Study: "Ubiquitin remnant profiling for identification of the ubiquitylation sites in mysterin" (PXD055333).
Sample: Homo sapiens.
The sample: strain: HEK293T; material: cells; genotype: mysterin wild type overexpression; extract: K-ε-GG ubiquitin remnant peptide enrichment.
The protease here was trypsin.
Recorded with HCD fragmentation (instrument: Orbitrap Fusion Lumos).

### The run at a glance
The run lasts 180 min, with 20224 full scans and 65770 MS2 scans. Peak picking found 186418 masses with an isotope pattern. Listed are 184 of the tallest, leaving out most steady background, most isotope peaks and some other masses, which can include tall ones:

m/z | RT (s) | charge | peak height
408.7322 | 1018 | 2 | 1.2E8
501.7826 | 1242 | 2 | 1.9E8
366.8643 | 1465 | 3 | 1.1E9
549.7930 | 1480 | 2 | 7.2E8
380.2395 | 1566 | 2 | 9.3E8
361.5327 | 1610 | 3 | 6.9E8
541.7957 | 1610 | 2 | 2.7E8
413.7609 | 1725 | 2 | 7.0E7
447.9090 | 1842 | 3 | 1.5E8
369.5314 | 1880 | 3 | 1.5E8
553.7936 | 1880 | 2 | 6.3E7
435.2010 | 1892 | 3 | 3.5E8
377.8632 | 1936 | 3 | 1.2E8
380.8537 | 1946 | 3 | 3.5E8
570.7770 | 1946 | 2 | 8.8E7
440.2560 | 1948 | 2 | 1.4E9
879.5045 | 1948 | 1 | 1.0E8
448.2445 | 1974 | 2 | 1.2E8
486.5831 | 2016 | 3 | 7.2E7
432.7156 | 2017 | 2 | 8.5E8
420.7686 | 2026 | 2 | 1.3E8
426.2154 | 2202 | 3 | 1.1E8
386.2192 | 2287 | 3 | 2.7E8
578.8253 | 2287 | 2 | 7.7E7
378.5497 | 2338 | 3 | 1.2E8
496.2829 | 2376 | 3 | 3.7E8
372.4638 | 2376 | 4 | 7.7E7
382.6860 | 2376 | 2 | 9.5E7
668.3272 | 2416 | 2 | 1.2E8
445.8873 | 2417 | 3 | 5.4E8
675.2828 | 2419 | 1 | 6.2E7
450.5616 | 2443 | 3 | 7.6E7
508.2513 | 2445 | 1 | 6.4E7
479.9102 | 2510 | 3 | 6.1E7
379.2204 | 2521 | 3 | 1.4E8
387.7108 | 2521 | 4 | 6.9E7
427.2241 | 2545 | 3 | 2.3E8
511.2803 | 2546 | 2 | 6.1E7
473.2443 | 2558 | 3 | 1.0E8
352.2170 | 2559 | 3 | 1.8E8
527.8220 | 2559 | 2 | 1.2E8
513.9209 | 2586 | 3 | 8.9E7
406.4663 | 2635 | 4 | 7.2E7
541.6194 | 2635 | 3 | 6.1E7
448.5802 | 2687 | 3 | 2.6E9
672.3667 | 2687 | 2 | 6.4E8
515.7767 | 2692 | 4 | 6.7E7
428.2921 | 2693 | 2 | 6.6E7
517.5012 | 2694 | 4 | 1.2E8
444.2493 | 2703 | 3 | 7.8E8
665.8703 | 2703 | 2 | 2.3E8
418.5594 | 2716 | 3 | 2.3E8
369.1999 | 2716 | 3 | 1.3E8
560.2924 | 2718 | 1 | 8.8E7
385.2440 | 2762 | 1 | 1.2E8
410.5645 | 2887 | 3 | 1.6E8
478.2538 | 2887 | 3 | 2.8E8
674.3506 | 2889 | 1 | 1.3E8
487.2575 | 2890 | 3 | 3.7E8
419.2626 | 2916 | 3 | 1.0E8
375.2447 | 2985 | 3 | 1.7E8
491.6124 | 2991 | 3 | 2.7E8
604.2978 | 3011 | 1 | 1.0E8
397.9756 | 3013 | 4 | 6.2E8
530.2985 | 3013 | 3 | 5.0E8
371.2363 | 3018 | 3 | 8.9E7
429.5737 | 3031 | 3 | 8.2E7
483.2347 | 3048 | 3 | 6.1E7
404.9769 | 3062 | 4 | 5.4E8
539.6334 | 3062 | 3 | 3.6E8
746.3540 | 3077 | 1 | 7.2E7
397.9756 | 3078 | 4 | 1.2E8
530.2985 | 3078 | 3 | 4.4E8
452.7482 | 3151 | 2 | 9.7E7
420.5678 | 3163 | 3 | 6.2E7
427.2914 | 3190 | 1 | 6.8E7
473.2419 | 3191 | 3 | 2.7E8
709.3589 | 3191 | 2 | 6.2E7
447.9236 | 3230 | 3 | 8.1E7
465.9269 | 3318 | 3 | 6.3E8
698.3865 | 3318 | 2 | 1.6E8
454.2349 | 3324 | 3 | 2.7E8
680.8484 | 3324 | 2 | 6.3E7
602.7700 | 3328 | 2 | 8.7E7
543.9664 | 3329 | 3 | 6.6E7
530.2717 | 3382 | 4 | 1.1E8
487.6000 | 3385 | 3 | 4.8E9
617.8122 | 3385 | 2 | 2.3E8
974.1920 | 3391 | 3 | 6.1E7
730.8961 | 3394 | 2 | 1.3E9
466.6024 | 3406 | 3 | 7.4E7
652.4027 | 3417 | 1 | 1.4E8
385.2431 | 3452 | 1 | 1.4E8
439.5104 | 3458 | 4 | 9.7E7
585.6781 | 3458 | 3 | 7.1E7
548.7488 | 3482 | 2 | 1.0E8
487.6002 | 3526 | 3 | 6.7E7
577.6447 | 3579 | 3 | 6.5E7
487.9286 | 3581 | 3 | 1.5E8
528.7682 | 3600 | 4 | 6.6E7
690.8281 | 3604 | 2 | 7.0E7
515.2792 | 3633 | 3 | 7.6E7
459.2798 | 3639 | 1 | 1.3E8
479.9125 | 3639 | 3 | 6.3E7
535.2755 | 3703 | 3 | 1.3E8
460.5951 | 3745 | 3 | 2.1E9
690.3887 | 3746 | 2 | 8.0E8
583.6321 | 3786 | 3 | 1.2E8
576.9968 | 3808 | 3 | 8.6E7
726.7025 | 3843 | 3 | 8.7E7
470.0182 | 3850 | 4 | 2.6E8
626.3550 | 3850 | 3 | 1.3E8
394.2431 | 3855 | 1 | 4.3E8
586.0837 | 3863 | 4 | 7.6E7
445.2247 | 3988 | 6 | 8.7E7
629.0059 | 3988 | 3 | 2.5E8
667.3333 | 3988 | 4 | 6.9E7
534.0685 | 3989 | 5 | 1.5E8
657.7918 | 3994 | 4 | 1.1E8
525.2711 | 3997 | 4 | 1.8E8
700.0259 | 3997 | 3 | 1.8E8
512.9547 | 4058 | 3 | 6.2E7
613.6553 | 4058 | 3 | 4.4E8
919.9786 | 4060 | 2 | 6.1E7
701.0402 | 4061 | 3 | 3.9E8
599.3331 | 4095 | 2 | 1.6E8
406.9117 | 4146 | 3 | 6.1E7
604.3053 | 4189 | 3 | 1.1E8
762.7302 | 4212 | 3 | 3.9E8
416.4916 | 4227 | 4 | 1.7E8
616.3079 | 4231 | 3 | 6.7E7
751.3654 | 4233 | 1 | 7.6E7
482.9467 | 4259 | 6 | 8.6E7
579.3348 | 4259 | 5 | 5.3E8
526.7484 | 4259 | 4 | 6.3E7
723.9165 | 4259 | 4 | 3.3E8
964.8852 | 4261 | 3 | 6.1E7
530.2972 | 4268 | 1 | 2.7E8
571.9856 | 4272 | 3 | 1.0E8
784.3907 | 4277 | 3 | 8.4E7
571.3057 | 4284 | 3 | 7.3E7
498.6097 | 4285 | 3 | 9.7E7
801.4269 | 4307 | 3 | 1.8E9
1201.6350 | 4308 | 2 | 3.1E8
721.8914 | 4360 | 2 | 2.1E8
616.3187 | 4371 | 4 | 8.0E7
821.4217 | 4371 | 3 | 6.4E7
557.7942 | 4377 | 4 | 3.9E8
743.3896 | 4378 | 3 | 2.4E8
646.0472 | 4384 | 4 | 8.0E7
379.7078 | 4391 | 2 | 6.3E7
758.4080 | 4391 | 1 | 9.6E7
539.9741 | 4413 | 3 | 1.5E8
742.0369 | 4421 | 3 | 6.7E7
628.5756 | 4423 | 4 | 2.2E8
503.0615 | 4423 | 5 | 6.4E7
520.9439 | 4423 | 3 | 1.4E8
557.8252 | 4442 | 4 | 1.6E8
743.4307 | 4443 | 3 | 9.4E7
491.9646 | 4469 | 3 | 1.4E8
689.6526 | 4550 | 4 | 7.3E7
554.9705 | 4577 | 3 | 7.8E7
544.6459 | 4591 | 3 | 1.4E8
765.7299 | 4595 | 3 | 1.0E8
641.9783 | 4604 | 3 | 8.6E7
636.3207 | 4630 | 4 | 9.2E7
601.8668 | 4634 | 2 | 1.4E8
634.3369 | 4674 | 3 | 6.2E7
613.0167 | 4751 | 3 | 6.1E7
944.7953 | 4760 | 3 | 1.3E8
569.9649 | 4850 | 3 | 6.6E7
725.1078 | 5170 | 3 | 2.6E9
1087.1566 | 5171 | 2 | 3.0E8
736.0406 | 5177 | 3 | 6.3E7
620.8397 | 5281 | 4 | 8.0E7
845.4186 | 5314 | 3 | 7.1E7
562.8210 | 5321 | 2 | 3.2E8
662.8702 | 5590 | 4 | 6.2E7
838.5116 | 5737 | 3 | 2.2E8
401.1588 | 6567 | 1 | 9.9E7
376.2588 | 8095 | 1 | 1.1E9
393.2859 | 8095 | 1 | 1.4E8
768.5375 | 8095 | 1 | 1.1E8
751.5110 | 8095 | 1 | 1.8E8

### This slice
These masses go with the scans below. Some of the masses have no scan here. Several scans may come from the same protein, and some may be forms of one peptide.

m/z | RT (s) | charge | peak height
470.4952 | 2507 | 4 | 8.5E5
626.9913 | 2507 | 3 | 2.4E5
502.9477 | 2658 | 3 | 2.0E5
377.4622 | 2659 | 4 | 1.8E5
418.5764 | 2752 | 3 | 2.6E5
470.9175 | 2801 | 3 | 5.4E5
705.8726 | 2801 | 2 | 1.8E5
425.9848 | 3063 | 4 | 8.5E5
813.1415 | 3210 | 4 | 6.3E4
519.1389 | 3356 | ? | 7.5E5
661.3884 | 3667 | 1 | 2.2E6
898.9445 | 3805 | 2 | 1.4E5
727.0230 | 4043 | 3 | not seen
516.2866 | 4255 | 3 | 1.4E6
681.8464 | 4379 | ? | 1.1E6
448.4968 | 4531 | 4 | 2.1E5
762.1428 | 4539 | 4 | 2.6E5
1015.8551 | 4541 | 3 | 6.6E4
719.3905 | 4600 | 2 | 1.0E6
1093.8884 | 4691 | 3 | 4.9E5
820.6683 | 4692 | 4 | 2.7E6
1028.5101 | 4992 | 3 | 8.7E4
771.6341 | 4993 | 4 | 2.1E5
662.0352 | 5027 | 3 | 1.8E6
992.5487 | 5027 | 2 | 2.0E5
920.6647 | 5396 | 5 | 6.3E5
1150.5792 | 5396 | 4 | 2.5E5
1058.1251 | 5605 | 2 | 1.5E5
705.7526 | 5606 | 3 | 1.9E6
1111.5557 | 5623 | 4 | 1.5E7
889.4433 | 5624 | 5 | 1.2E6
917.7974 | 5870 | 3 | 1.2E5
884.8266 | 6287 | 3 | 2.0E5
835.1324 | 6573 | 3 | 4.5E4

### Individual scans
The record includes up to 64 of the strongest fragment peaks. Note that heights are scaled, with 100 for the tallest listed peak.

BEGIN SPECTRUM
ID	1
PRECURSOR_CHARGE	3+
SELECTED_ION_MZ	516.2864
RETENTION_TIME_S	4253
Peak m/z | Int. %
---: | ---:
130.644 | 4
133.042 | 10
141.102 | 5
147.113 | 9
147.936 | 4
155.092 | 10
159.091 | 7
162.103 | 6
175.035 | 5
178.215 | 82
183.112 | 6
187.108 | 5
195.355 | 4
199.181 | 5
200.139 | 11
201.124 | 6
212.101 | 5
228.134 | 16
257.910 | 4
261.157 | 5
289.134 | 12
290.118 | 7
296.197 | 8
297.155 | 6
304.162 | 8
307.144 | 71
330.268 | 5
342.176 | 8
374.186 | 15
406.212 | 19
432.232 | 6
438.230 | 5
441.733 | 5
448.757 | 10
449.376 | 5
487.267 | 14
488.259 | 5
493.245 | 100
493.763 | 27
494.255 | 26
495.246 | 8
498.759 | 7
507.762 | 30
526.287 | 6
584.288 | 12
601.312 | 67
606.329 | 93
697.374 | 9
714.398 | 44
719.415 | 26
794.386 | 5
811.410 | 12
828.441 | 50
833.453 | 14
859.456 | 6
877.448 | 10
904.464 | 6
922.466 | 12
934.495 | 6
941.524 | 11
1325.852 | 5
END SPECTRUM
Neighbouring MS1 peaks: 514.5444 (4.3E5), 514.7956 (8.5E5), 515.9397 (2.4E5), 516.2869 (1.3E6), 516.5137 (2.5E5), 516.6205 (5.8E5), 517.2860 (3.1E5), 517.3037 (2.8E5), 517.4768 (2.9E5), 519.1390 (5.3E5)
Putative peptide: K[+114.0429]MININILSVC[+57.0215]K [high, 99%]
Fragment matches: [(133.042, "C(cam) immonium"), (147.113, "y1"), (183.112, "LS-H2O internal"), (187.108, "SV internal"), (200.139, "IN-CO internal"), (201.124, "LS internal"), (228.134, "IN internal"), (289.134, "y2-H2O"), (290.118, "y2-NH3"), (307.144, "y2"), (342.176, "NIN internal"), (374.186, "b2"), (406.212, "y3"), (487.267, "b3"), (493.245, "y4"), (584.288, "b4-NH3"), (601.312, "b4"), (606.329, "y5"), (697.374, "b5-NH3"), (714.398, "b5"), (719.415, "y6"), (811.410, "b6-NH3"), (828.441, "b6"), (833.453, "y7"), (941.524, "b7")]

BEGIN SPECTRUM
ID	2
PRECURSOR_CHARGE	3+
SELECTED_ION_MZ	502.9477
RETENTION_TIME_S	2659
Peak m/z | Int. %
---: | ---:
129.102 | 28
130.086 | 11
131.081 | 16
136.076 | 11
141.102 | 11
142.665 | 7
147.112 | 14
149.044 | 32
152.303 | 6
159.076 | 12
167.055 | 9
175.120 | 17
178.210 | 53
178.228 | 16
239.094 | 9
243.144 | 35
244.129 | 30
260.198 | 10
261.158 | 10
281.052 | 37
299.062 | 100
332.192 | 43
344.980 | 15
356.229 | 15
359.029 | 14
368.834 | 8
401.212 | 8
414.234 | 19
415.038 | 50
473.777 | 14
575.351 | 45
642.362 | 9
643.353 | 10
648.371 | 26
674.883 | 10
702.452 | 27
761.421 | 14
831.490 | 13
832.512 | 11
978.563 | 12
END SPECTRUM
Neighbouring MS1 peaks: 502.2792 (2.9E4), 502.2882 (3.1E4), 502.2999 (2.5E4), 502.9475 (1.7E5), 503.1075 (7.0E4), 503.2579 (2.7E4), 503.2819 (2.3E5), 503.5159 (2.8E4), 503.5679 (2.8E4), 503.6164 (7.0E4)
Putative peptide: SAK[+114.0429]QFESK[+114.0429]IIK [fairly high, 90%]
Fragment matches: [(129.102, "y1-H2O"), (130.086, "y1-NH3"), (131.081, "a2"), (147.112, "y1"), (159.076, "b2"), (260.198, "y2"), (401.212, "b3"), (674.883, "y9^2"), (702.452, "y5"), (831.490, "y6"), (978.563, "y7")]

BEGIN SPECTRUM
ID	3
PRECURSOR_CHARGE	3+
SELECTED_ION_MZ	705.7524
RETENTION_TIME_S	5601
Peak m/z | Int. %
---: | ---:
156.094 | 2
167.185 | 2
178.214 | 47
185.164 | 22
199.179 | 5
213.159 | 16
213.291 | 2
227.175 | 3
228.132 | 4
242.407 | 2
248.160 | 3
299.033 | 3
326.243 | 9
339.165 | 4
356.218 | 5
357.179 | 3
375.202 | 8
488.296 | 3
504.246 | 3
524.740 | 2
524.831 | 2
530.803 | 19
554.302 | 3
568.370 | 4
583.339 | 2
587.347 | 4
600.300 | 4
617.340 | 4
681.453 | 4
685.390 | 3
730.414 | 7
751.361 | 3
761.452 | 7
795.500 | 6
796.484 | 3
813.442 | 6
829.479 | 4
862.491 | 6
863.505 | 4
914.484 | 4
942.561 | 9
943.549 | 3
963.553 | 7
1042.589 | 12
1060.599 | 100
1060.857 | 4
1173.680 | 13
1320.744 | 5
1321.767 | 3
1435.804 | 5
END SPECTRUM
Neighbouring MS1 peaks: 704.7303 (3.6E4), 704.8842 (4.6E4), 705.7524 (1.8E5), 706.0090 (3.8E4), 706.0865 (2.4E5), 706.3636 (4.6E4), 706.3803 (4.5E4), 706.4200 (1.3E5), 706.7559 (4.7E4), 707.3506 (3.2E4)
Putative peptide: LVLLELNFLPTTGTK[+114.0429]LTK [high, 98%]
Fragment matches: [(185.164, "a2"), (199.179, "LL-CO internal"), (213.159, "b2"), (227.175, "LL internal"), (228.132, "LN internal"), (248.160, "y2"), (326.243, "b3"), (339.165, "ELN-H2O internal"), (356.218, "LLE internal"), (357.179, "ELN internal"), (375.202, "LNF internal"), (504.246, "ELNF internal"), (530.803, "y9^2"), (568.370, "b5"), (587.347, "y10^2"), (681.453, "b6"), (761.452, "y6"), (795.500, "b7"), (862.491, "y7"), (942.561, "b8"), (963.553, "y8"), (1042.589, "y9-H2O"), (1060.599, "y9"), (1173.680, "y10"), (1320.744, "y11")]

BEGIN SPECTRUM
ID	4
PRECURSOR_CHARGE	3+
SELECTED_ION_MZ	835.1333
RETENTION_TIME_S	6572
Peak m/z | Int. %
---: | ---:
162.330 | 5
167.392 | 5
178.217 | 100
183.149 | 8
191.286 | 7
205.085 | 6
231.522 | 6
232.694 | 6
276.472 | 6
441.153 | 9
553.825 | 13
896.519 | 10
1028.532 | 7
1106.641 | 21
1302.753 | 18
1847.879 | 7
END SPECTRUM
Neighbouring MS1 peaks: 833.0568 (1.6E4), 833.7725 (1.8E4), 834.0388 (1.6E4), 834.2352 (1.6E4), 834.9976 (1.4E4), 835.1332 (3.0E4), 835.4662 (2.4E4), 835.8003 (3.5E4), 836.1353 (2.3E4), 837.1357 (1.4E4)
Putative peptide: GAILNISSGSGMLPVPLLTIYSATK [low, 60%]
Fragment matches: [(553.825, "y10^2"), (896.519, "y8"), (1106.641, "y10"), (1302.753, "y12")]

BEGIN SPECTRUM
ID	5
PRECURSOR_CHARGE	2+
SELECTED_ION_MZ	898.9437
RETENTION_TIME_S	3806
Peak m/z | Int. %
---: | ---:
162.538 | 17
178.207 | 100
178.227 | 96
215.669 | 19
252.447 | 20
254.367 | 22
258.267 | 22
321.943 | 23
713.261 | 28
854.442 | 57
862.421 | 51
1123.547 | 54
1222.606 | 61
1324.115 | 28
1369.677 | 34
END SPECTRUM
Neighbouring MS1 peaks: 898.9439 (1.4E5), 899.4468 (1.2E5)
Putative peptide: ALDQFVNFSEQK[+114.0429]EK [medium, 75%]; alternatively ALDQFVNFSEQKEK[+114.0429] [very low, 15%]
Localization is not certain.
Fragment matches (top candidate): [(862.421, "y6"), (1123.547, "y8"), (1222.606, "y9"), (1369.677, "y10")]

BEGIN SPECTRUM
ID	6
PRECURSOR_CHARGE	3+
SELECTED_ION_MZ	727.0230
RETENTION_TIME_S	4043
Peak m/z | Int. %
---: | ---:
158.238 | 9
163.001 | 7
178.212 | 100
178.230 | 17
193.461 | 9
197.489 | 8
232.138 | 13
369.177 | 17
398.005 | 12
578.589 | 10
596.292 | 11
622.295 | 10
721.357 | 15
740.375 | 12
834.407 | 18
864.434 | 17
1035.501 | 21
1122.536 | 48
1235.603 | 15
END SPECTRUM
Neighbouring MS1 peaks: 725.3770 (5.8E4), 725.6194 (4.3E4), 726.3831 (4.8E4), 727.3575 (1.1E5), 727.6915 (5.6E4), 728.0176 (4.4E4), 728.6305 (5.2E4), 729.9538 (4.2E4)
Putative peptide: QGDLVTC[+57.0215]GILSGNK[+114.0429]NFEGR [fairly high, 90%]
Fragment matches: [(232.138, "y2"), (596.292, "b6-H2O"), (622.295, "y5"), (721.357, "p-NH3^3"), (864.434, "y6"), (1035.501, "y8"), (1122.536, "y9"), (1235.603, "y10")]

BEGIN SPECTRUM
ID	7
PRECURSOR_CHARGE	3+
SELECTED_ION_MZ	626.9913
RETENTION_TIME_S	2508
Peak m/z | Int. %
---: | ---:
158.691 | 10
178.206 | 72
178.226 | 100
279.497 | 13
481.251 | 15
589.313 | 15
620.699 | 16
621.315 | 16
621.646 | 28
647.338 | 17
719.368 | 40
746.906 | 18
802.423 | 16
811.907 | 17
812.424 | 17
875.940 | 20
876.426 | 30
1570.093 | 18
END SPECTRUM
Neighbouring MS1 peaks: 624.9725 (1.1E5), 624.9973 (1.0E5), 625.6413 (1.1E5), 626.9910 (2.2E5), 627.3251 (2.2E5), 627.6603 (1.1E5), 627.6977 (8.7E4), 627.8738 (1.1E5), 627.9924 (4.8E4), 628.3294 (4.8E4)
Putative peptide: KEESISLMK[+114.0429]ETEGKR [fairly high, 85%]
Fragment matches: [(481.251, "y7^2"), (621.315, "p-NH3^3"), (621.646, "p-NH3^3 iso1"), (719.368, "y6"), (746.906, "y12^2"), (802.423, "y13-H2O^2"), (875.940, "y14^2")]

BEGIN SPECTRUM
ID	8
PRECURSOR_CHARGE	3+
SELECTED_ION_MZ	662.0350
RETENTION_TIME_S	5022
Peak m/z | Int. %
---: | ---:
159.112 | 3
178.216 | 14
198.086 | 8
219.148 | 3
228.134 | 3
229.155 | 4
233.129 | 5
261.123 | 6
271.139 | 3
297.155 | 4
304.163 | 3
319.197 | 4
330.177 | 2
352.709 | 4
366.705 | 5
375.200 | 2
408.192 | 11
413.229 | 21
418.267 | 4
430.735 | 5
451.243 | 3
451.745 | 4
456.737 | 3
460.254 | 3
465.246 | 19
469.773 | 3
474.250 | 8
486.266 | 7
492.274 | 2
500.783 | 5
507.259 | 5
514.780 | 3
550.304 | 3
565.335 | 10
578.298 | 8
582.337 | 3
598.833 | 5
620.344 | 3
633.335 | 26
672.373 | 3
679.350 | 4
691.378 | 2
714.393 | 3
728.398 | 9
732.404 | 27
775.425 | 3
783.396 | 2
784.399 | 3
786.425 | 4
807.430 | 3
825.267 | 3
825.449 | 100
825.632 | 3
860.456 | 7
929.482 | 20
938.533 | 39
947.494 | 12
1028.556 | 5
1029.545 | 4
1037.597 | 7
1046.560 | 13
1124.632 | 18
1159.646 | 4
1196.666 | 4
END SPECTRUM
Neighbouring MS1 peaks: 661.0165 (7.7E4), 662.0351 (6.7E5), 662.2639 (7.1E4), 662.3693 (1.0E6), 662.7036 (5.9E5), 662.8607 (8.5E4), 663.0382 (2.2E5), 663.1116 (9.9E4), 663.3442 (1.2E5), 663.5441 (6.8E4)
Putative peptide: SK[+114.0429]GVFVQSVLPYFVATK [high, 99%]
Fragment matches: [(228.134, "VQ internal"), (233.129, "PY-CO internal"), (261.123, "PY internal"), (304.163, "GVF internal"), (319.197, "y3"), (330.177, "b2"), (366.705, "b6^2"), (375.200, "FVQ internal"), (408.192, "PYF internal"), (413.229, "y7^2"), (418.267, "y4"), (430.735, "b7^2"), (465.246, "b8-H2O^2"), (469.773, "y8^2"), (474.250, "b8^2"), (486.266, "b4"), (507.259, "PYFV internal"), (514.780, "b9-H2O^2"), (565.335, "y5"), (578.298, "PYFVA internal"), (620.344, "b11-NH3^2"), (633.335, "b5"), (714.393, "b6-H2O"), (728.398, "y6"), (732.404, "b6"), (825.449, "y7"), (860.456, "b7"), (929.482, "b8-H2O"), (938.533, "y8"), (947.494, "b8"), (1028.556, "b9-H2O"), (1029.545, "b9-NH3"), (1037.597, "y9"), (1046.560, "b9"), (1124.632, "y10"), (1159.646, "b10")]

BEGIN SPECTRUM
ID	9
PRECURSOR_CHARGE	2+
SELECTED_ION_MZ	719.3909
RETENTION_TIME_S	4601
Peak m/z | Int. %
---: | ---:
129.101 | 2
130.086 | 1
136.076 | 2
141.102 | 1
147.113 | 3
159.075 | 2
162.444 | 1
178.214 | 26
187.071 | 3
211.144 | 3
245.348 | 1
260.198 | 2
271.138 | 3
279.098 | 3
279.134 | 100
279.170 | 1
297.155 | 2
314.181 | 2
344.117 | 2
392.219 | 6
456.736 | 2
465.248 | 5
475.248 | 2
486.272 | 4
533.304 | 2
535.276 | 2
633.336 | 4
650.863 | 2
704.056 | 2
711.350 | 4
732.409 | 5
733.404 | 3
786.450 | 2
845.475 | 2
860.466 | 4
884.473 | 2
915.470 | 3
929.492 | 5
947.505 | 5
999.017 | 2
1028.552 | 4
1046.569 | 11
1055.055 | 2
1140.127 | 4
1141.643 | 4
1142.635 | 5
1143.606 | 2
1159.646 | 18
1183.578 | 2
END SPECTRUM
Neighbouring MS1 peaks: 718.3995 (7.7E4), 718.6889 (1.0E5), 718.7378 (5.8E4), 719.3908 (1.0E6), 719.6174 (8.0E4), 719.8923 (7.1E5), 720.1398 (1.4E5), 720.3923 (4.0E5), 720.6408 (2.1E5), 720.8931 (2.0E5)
Against scan 8, this peptide measures about 546.32 Da lighter. Shared peaks include that scan's b4, b5, b6, b7, b8, b9 and b10. Moved by the same mass: scan 8's y7 to 279.134 (y2 here), y8 to 392.219 (y3 here).
Putative peptide: SK[+114.0429]GVFVQSVLPY [high, 99%]
Fragment matches: [(136.076, "Y immonium"), (211.144, "LP internal"), (279.134, "y2"), (392.219, "y3"), (465.248, "b8-H2O^2"), (486.272, "b4"), (633.336, "b5"), (732.409, "b6"), (860.466, "b7"), (929.492, "b8-H2O"), (947.505, "b8"), (1028.552, "b9-H2O"), (1046.569, "b9"), (1141.643, "b10-H2O"), (1142.635, "b10-NH3"), (1159.646, "b10")]

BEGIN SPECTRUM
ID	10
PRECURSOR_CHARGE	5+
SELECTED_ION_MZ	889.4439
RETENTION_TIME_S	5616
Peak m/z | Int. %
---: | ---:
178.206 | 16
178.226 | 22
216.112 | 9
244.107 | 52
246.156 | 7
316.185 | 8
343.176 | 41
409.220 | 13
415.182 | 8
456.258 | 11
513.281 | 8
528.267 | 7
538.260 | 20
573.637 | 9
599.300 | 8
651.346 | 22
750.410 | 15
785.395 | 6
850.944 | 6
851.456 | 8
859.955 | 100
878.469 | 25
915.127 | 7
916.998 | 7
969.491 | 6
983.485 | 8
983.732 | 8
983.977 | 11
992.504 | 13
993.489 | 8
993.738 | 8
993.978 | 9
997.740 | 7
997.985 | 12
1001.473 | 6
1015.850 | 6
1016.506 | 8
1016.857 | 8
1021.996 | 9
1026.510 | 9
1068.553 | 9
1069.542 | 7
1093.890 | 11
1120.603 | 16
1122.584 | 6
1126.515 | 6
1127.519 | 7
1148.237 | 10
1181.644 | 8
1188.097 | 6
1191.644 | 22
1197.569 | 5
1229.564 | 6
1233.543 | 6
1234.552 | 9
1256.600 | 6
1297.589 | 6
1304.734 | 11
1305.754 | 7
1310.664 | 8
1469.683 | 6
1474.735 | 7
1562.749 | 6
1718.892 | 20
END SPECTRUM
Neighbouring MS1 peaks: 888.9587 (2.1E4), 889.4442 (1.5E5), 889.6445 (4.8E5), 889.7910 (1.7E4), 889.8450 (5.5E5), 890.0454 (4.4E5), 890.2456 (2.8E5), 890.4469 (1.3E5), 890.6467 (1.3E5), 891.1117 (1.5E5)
Putative peptide: GWVLGPNNYYSFASQQQKPEDTTIPSTELAK[+114.0429]QVIEYAR [high, 99%]
Fragment matches: [(216.112, "a2"), (244.107, "b2"), (246.156, "y2"), (316.185, "TTI internal"), (343.176, "b3"), (409.220, "y3"), (415.182, "PSTE internal"), (456.258, "b4"), (513.281, "b5"), (528.267, "PSTEL internal"), (538.260, "y4"), (573.637, "y14^3"), (599.300, "PSTELA internal"), (651.346, "y5"), (750.410, "y6"), (850.944, "y14-H2O^2"), (859.955, "y14^2"), (878.469, "y7"), (1001.473, "b9"), (1015.850, "y26^3"), (1093.890, "y28^3"), (1120.603, "y8"), (1148.237, "y29^3"), (1188.097, "y20^2"), (1191.644, "y9"), (1234.552, "b11-NH3"), (1297.589, "b23-H2O^2"), (1304.734, "y10"), (1469.683, "b13"), (1718.892, "y14")]

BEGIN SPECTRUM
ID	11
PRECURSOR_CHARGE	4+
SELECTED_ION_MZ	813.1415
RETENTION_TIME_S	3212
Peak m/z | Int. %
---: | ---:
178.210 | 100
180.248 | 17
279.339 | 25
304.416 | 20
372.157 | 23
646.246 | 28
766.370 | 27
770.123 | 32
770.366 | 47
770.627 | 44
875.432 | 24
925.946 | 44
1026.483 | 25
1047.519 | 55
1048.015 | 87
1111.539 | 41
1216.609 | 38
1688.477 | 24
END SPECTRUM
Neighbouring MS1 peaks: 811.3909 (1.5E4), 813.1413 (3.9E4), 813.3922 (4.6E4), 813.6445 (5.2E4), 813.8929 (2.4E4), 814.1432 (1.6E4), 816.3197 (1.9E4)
Putative peptide: TAPSC[+57.0215]TEAPLQGSVTK[+114.0429]EESEKEQTAVETK [low, 40%]; alternatively TAPSC[+57.0215]TEAPLQGSVTKEESEK[+114.0429]EQTAVETK [very low, 10%]
Localization is not certain.
Fragment matches (top candidate): [(646.246, "PSC[+57.0215]TEA internal"), (770.123, "y27^4"), (875.432, "y14^2"), (925.946, "y15^2"), (1026.483, "y27^3"), (1047.519, "y18^2"), (1048.015, "y18^2 iso1"), (1111.539, "y19^2"), (1216.609, "y21^2")]

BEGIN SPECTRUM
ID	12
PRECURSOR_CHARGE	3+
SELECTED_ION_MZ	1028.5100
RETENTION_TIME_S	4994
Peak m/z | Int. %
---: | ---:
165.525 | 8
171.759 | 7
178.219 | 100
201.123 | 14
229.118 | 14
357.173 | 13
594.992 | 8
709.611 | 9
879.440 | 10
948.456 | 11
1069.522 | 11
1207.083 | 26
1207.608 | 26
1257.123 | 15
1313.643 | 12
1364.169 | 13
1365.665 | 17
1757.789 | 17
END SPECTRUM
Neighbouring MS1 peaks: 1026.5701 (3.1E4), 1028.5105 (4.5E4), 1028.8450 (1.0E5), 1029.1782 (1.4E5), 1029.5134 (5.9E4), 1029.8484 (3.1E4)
Putative peptide: DIQTNVYIK[+114.0429]HPVSLEQYLMEGSYNK [low, 55%]; alternatively DIQTNVYIKHPVSLEQYLMEGSYNK[+114.0429] [very low, 5%]
Localization is not certain.
Fragment matches (top candidate): [(201.123, "a2"), (229.118, "b2"), (357.173, "b3"), (879.440, "y15^2"), (1207.083, "y19^2"), (1313.643, "y21^2"), (1364.169, "y22^2")]

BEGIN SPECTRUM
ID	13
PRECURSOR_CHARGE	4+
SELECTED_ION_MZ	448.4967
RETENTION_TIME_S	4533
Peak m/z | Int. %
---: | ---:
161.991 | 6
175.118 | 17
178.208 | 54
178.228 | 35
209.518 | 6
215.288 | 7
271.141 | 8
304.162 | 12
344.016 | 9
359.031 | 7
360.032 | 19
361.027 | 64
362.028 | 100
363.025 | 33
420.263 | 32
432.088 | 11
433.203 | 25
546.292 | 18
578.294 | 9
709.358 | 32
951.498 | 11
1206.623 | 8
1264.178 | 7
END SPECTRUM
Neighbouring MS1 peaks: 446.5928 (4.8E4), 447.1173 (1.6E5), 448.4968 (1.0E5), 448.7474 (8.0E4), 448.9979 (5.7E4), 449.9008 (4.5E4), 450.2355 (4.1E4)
Putative peptide: EKINELLK[+114.0429]YIEER [low, 55%]; alternatively EK[+114.0429]INELLKYIEER [low, 40%]
Localization is not certain.
Fragment matches (top candidate): [(175.118, "y1"), (304.162, "y2"), (433.203, "y3"), (546.292, "y4"), (709.358, "y5"), (951.498, "y6")]

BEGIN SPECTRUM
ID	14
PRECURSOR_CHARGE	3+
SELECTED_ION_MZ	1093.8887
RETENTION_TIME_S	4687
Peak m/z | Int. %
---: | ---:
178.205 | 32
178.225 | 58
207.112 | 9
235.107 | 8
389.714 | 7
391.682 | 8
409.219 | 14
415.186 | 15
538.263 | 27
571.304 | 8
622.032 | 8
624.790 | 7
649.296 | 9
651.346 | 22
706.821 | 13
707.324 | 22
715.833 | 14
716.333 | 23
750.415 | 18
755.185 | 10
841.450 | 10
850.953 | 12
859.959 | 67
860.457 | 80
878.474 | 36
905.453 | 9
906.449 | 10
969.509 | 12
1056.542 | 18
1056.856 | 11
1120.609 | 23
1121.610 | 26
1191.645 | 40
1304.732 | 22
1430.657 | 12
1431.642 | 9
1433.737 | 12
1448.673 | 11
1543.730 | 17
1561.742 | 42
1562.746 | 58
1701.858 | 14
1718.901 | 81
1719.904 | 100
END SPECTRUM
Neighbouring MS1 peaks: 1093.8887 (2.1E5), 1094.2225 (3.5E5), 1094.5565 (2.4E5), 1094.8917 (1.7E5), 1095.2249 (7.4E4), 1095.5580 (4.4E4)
Compared with scan 10, this peptide measures about 1163.54 Da lighter. Recurring here: scan 10's y5, y6, y7, y8, y9, y10, y14 and y14^2.
Putative peptide: SFASQQQKPEDTTIPSTELAK[+114.0429]QVIEYAR [fairly high, 90%]
Fragment matches: [(207.112, "a2"), (235.107, "b2"), (409.219, "y3"), (538.263, "y4"), (649.296, "b6"), (651.346, "y5"), (715.833, "b13-H2O^2"), (716.333, "b13-NH3^2"), (750.415, "y6"), (850.953, "y14-H2O^2"), (859.959, "y14^2"), (860.457, "y7-H2O"), (878.474, "y7"), (905.453, "b8"), (906.449, "b8 iso1"), (1120.609, "y8"), (1121.610, "y8 iso1"), (1191.645, "y9"), (1304.732, "y10"), (1430.657, "b13-H2O"), (1431.642, "b13-NH3"), (1448.673, "b13"), (1543.730, "b14-H2O"), (1561.742, "b14"), (1562.746, "b14 iso1"), (1701.858, "y14-NH3"), (1718.901, "y14"), (1719.904, "y14 iso1")]

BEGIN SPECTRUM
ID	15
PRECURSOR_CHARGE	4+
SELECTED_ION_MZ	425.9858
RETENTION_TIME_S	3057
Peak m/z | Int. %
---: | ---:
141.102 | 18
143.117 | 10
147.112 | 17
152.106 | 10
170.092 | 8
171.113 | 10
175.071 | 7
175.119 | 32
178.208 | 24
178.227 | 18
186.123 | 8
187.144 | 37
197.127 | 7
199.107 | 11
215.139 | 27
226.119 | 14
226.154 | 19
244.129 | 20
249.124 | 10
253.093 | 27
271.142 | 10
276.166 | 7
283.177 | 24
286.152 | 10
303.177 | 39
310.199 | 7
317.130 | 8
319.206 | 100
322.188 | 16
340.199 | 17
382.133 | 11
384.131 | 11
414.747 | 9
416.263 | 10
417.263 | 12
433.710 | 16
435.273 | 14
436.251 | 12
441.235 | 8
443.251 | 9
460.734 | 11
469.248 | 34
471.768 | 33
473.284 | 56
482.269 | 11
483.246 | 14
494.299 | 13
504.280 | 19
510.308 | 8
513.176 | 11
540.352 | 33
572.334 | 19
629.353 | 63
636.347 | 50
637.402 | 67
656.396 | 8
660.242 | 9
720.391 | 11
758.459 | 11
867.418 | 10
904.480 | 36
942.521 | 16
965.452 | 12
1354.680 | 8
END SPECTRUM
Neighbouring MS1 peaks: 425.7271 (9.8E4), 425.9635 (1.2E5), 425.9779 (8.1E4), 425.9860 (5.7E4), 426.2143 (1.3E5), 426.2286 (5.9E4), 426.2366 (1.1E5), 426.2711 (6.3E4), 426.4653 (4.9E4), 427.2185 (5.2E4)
Putative peptide: K[+114.0429]PTLDKPSPETFVK [medium, 65%]; alternatively KPTLDK[+114.0429]PSPETFVK [very low, 25%]
Localization is not certain.
Fragment matches (top candidate): [(147.112, "y1"), (197.127, "y3^2"), (322.188, "b2-H2O"), (340.199, "b2"), (482.269, "b8-H2O^2"), (494.299, "y4"), (720.391, "y6"), (904.480, "y8")]

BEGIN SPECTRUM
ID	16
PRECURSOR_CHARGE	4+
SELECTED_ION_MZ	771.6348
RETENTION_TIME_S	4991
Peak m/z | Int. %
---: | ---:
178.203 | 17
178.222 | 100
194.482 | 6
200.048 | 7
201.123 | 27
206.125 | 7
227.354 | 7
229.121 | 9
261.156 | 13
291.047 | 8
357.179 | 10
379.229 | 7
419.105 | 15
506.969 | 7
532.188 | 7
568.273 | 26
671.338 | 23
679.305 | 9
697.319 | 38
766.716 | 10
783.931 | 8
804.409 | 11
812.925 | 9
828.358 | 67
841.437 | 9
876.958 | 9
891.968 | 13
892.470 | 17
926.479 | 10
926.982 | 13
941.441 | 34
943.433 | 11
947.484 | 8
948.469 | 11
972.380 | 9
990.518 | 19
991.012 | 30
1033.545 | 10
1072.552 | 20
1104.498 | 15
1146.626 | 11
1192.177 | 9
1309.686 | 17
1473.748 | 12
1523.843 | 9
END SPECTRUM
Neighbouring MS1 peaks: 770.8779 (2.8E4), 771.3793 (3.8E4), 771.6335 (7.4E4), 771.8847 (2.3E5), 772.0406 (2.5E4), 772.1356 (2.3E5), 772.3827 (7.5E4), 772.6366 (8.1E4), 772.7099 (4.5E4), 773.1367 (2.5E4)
Putative peptide: DIQTNVYIK[+114.0429]HPVSLEQYLMEGSYNK [fairly high, 90%]
Fragment matches: [(201.123, "a2"), (229.121, "b2"), (261.156, "y2"), (357.179, "b3"), (568.273, "y5"), (671.338, "b6"), (679.305, "y6-H2O"), (697.319, "y6"), (828.358, "y7"), (926.479, "b15^2"), (926.982, "b15^2 iso1"), (941.441, "y8"), (947.484, "b8"), (990.518, "b16^2"), (991.012, "b16^2 iso1"), (1104.498, "y9")]

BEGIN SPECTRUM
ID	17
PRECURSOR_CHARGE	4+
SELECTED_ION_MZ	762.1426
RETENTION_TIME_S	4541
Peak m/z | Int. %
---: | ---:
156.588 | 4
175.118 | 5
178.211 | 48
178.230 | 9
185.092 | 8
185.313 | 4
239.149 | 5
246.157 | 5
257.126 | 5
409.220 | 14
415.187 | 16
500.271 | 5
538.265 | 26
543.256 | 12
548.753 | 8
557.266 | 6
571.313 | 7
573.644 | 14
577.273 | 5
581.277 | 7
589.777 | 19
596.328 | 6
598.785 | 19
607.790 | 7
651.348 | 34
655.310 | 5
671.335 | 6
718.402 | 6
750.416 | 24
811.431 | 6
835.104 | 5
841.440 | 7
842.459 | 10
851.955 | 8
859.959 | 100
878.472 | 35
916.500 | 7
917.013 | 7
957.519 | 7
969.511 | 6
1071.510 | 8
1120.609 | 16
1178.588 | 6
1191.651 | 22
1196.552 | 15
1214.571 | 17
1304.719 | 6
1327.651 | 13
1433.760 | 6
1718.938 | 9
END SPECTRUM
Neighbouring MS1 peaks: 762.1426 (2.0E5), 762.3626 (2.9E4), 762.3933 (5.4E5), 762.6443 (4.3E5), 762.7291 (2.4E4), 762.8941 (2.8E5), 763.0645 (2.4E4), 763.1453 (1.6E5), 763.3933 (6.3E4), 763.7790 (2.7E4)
Against scan 14, this peptide measures about 234.10 Da lighter. The peaks in common include that scan's y5, y6, y7, y8, y9, y10, y14 and y14^2. Shifted by that mass: scan 14's b6 to 415.187 (b4 here), b8 to 671.335 (b6 here), b13 to 1214.571 (b11 here), b14 to 1327.651 (b12 here).
Putative peptide: ASQQQKPEDTTIPSTELAK[+114.0429]QVIEYAR [high, 99%]
Fragment matches: [(175.118, "y1"), (185.092, "PS internal"), (246.157, "y2"), (257.126, "QQ internal"), (409.220, "y3"), (415.187, "b4"), (538.265, "y4"), (543.256, "b5"), (548.753, "b10-NH3^2"), (557.266, "b10^2"), (573.644, "y14^3"), (596.328, "y9^2"), (598.785, "b11-H2O^2"), (607.790, "b11^2"), (651.348, "y5"), (655.310, "b12-H2O^2"), (671.335, "b6"), (750.416, "y6"), (811.431, "y13^2"), (835.104, "y21^3"), (859.959, "y14^2"), (878.472, "y7"), (916.500, "y15^2"), (1120.609, "y8"), (1191.651, "y9"), (1196.552, "b11-H2O"), (1214.571, "b11"), (1304.719, "y10"), (1327.651, "b12"), (1433.760, "y11"), (1718.938, "y14")]

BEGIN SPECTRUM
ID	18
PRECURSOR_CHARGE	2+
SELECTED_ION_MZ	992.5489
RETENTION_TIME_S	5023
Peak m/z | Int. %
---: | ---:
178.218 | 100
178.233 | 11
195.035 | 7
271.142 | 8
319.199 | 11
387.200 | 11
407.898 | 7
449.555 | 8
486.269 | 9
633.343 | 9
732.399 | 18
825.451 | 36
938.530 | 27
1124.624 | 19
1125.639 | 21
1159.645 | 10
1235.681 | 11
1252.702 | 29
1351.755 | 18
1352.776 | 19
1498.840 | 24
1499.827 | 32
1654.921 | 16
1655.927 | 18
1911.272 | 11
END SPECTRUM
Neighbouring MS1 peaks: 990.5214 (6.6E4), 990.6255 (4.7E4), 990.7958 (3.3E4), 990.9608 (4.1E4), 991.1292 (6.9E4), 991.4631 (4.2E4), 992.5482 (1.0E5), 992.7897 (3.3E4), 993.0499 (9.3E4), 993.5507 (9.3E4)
Same neutral mass as scan 8, at another charge and at about the same time. The peaks in common include that scan's b4, b5, b6, b10, y3, y7, y8 and y10.
Putative peptide: SK[+114.0429]GVFVQSVLPYFVATK [high, 99%]
Fragment matches: [(319.199, "y3"), (387.200, "b3"), (486.269, "b4"), (633.343, "b5"), (732.399, "b6"), (825.451, "y7"), (938.530, "y8"), (1124.624, "y10"), (1159.645, "b10"), (1235.681, "y11-NH3"), (1252.702, "y11"), (1351.755, "y12"), (1498.840, "y13"), (1654.921, "y15"), (1655.927, "y15 iso1")]

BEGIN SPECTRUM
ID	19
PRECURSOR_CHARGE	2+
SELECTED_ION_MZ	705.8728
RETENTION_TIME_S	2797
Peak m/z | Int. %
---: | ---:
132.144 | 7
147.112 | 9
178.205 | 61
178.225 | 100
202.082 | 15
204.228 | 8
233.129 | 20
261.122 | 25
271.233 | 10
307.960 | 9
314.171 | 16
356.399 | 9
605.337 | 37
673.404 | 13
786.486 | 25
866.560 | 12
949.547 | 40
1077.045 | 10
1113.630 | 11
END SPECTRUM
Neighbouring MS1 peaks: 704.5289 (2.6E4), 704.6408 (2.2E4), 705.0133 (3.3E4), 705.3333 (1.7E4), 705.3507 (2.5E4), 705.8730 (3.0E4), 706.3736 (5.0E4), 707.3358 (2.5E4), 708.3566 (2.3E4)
Putative peptide: SNPYYIVK[+114.0429]QGK [fairly high, 90%]; alternatively SNPYYIVKQGK[+114.0429] [very low, 5%]
Localization is not certain.
Fragment matches (top candidate): [(147.112, "y1"), (202.082, "b2"), (605.337, "y9^2"), (673.404, "y5"), (786.486, "y6"), (949.547, "y7")]

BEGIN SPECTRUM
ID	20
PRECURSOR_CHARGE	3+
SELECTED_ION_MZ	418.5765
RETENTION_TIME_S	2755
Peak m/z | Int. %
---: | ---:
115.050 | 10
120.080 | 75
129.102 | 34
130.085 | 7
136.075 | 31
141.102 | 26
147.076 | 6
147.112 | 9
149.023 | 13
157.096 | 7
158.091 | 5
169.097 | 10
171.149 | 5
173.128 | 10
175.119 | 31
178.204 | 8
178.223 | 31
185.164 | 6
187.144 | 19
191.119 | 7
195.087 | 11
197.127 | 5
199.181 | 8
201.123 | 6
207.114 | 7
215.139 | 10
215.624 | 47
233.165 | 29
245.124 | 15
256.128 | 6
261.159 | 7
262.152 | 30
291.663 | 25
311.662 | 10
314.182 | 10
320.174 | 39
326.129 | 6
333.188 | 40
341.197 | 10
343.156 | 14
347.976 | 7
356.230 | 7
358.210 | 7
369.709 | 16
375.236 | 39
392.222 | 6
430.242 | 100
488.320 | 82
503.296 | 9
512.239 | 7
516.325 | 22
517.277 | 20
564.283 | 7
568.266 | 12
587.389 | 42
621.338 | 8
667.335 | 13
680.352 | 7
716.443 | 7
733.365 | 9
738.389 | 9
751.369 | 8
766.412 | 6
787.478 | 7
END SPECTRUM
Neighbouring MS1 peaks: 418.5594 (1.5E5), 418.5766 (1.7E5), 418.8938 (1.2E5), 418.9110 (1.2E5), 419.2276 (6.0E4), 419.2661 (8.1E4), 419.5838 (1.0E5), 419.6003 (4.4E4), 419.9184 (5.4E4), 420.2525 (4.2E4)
Putative peptide: HGMK[+114.0429]VVLISR [high, 99%]
Fragment matches: [(158.091, "y1-NH3"), (175.119, "y1"), (195.087, "b2"), (245.124, "y2-NH3"), (262.152, "y2"), (326.129, "b3"), (358.210, "y3-NH3"), (375.236, "y3"), (488.320, "y4"), (568.266, "b4"), (587.389, "y5"), (667.335, "b5")]

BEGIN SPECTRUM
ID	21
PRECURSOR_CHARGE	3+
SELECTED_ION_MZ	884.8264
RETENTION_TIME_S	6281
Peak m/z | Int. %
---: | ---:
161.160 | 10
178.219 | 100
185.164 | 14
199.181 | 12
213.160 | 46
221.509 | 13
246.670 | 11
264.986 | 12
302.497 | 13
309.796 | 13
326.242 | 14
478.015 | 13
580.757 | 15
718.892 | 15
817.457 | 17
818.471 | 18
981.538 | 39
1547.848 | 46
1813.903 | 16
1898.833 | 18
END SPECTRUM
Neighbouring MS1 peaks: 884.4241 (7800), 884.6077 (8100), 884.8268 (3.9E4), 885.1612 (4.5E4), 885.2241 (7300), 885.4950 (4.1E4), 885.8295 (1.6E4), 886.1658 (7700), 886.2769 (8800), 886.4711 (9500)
Putative peptide: VLLYGLGEIFPIENIYSATK[+114.0429]IGK [low, 55%]
Fragment matches: [(185.164, "a2"), (213.160, "b2"), (326.242, "b3"), (818.471, "y7"), (981.538, "y8"), (1547.848, "y13")]

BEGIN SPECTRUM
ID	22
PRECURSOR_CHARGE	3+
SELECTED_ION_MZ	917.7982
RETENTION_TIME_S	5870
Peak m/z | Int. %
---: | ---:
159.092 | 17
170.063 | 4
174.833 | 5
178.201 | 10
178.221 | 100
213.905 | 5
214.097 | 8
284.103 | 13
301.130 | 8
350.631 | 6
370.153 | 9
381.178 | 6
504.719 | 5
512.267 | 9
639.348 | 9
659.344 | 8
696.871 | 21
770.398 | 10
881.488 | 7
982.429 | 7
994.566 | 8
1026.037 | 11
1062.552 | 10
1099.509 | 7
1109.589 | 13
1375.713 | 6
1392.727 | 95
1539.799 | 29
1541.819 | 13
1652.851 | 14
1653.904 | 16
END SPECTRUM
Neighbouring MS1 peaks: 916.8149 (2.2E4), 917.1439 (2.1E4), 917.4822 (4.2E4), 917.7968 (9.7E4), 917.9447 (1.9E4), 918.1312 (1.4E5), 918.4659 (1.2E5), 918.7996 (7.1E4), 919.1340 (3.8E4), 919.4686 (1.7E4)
Putative peptide: WNSLEAPDSVLFPWDLK[+114.0429]STYIR [fairly high, 90%]
Fragment matches: [(159.092, "W immonium"), (284.103, "b2-NH3"), (301.130, "b2"), (370.153, "b3-H2O"), (639.348, "y5"), (659.344, "PDSVLF internal"), (696.871, "y10^2"), (770.398, "y11^2"), (881.488, "y6"), (982.429, "b9-H2O"), (994.566, "y7"), (1026.037, "y16^2"), (1099.509, "b10"), (1109.589, "y8"), (1375.713, "y10-NH3"), (1392.727, "y10"), (1539.799, "y11")]

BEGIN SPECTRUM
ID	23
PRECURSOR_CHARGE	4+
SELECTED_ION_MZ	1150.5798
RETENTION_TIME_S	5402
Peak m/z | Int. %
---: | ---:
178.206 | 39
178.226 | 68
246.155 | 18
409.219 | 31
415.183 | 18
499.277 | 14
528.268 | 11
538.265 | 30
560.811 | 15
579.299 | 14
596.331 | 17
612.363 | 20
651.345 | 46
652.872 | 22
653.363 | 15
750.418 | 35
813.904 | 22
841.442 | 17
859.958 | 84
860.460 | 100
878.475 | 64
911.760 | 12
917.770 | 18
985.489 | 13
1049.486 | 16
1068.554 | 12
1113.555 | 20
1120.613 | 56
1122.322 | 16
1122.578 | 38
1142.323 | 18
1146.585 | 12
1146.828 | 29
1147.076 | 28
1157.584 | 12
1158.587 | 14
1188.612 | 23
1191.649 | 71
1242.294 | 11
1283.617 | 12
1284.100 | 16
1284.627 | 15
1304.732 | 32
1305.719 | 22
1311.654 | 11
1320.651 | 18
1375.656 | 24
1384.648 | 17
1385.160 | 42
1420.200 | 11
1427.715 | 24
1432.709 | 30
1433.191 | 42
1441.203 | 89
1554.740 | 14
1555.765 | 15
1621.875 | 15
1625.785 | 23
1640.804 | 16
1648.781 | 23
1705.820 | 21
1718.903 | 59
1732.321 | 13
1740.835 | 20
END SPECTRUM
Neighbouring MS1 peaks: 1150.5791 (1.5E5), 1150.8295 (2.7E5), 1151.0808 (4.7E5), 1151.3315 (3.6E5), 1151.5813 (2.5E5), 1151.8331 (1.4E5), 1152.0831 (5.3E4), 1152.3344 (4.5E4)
Against scan 10, the neutral mass is about 156.11 Da heavier. The peaks in common include scan 10's y5, y6, y7, y8, y9, y10, y14 and y14^2. Moved by the same mass: that scan's b3 to 499.277 (b4 here), b4 to 612.363 (b5 here), b9 to 1157.584 (b10 here), b13 to 1625.785 (b14 here).
Putative peptide: RGWVLGPNNYYSFASQQQKPEDTTIPSTELAK[+114.0429]QVIEYAR [high, 99%]
Fragment matches: [(246.155, "y2"), (409.219, "y3"), (415.183, "PSTE internal"), (499.277, "b4"), (528.268, "PSTEL internal"), (538.265, "y4"), (560.811, "y8^2"), (579.299, "b10^2"), (596.331, "y9^2"), (612.363, "b5"), (651.345, "y5"), (652.872, "y10^2"), (750.418, "y6"), (859.958, "y14^2"), (860.460, "y7-H2O"), (878.475, "y7"), (1120.613, "y8"), (1157.584, "b10"), (1158.587, "b10 iso1"), (1191.649, "y9"), (1283.617, "b22^2"), (1304.732, "y10"), (1320.651, "b11"), (1375.656, "b24-H2O^2"), (1384.648, "b24^2"), (1385.160, "b24^2 iso1"), (1432.709, "b25-NH3^2"), (1441.203, "b25^2"), (1554.740, "b13"), (1621.875, "y13"), (1625.785, "b14"), (1718.903, "y14")]

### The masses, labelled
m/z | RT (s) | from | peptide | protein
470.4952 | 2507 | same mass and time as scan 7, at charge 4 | KEESISLMK[+114.0429]ETEGKR | SMC3
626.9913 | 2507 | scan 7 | KEESISLMK[+114.0429]ETEGKR | SMC3
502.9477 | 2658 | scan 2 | SAK[+114.0429]QFESK[+114.0429]IIK | MKRN1
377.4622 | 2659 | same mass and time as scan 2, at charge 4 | SAK[+114.0429]QFESK[+114.0429]IIK | MKRN1
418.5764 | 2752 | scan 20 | HGMK[+114.0429]VVLISR | HSD17B12
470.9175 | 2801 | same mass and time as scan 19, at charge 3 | SNPYYIVK[+114.0429]QGK (site uncertain) | SMC3
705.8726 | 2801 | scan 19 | SNPYYIVK[+114.0429]QGK (site uncertain) | SMC3
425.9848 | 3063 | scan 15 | K[+114.0429]PTLDKPSPETFVK (site uncertain) | HSD17B12
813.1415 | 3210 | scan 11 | TAPSC[+57.0215]TEAPLQGSVTK[+114.0429]EESEKEQTAVETK (only a guess) | MKRN1, if the peptide is right
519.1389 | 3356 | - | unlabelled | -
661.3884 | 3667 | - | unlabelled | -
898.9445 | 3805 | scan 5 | ALDQFVNFSEQK[+114.0429]EK (site uncertain) | SMC3
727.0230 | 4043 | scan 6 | QGDLVTC[+57.0215]GILSGNK[+114.0429]NFEGR | IREB2
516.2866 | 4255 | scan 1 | K[+114.0429]MININILSVC[+57.0215]K | HSD17B12
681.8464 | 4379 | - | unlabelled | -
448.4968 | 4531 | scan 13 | EKINELLK[+114.0429]YIEER (site uncertain) | SMC3
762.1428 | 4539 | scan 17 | ASQQQKPEDTTIPSTELAK[+114.0429]QVIEYAR | PSMD8
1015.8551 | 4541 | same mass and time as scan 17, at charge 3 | ASQQQKPEDTTIPSTELAK[+114.0429]QVIEYAR | PSMD8
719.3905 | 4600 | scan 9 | SK[+114.0429]GVFVQSVLPY | HSD17B12
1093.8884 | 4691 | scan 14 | SFASQQQKPEDTTIPSTELAK[+114.0429]QVIEYAR | PSMD8
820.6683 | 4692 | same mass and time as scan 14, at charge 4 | SFASQQQKPEDTTIPSTELAK[+114.0429]QVIEYAR | PSMD8
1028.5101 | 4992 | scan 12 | DIQTNVYIK[+114.0429]HPVSLEQYLMEGSYNK (uncertain) | PSMD8, if the peptide is right
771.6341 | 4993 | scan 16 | DIQTNVYIK[+114.0429]HPVSLEQYLMEGSYNK | PSMD8
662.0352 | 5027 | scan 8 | SK[+114.0429]GVFVQSVLPYFVATK | HSD17B12
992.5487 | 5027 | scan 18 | SK[+114.0429]GVFVQSVLPYFVATK | HSD17B12
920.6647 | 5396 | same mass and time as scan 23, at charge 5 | RGWVLGPNNYYSFASQQQKPEDTTIPSTELAK[+114.0429]QVIEYAR | PSMD8
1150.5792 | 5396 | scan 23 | RGWVLGPNNYYSFASQQQKPEDTTIPSTELAK[+114.0429]QVIEYAR | PSMD8
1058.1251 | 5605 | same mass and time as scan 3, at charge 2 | LVLLELNFLPTTGTK[+114.0429]LTK | PSMD8
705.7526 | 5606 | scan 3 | LVLLELNFLPTTGTK[+114.0429]LTK | PSMD8
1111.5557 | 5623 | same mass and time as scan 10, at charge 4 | GWVLGPNNYYSFASQQQKPEDTTIPSTELAK[+114.0429]QVIEYAR | PSMD8
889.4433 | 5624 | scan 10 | GWVLGPNNYYSFASQQQKPEDTTIPSTELAK[+114.0429]QVIEYAR | PSMD8
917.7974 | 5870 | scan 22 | WNSLEAPDSVLFPWDLK[+114.0429]STYIR | IREB2
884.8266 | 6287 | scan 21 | VLLYGLGEIFPIENIYSATK[+114.0429]IGK (uncertain) | EYA3, if the peptide is right
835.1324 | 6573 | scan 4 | GAILNISSGSGMLPVPLLTIYSATK (uncertain) | HSD17B12, if the peptide is right

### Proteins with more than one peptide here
- Scans 1, 8, 9, 15, 18 and 20: 5 peptides of Very-long-chain 3-oxoacyl-CoA reductase (HSD17B12, Q53GQ0). These scans cover residues 73-82, 156-167, 222-238 and 244-257 of its 312 residues. Scan 4 may belong here too.
- Scans 3, 10, 14, 16, 17 and 23: 6 peptides of 26S proteasome non-ATPase regulatory subunit 8 (PSMD8, P48556). These scans cover residues 121-138, 219-243 and 306-344 of its 350 residues. Scan 12 may belong here too.
- Scans 5, 7, 13 and 19: 4 peptides of Structural maintenance of chromosomes protein 3 (SMC3, Q9UQE7). These scans cover residues 133-143, 172-199 and 986-999 of its 1217 residues.
- Scans 6 and 22: 2 peptides of Iron-responsive element-binding protein 2 (IREB2, P48200). These scans cover residues 598-616 and 698-719 of its 963 residues.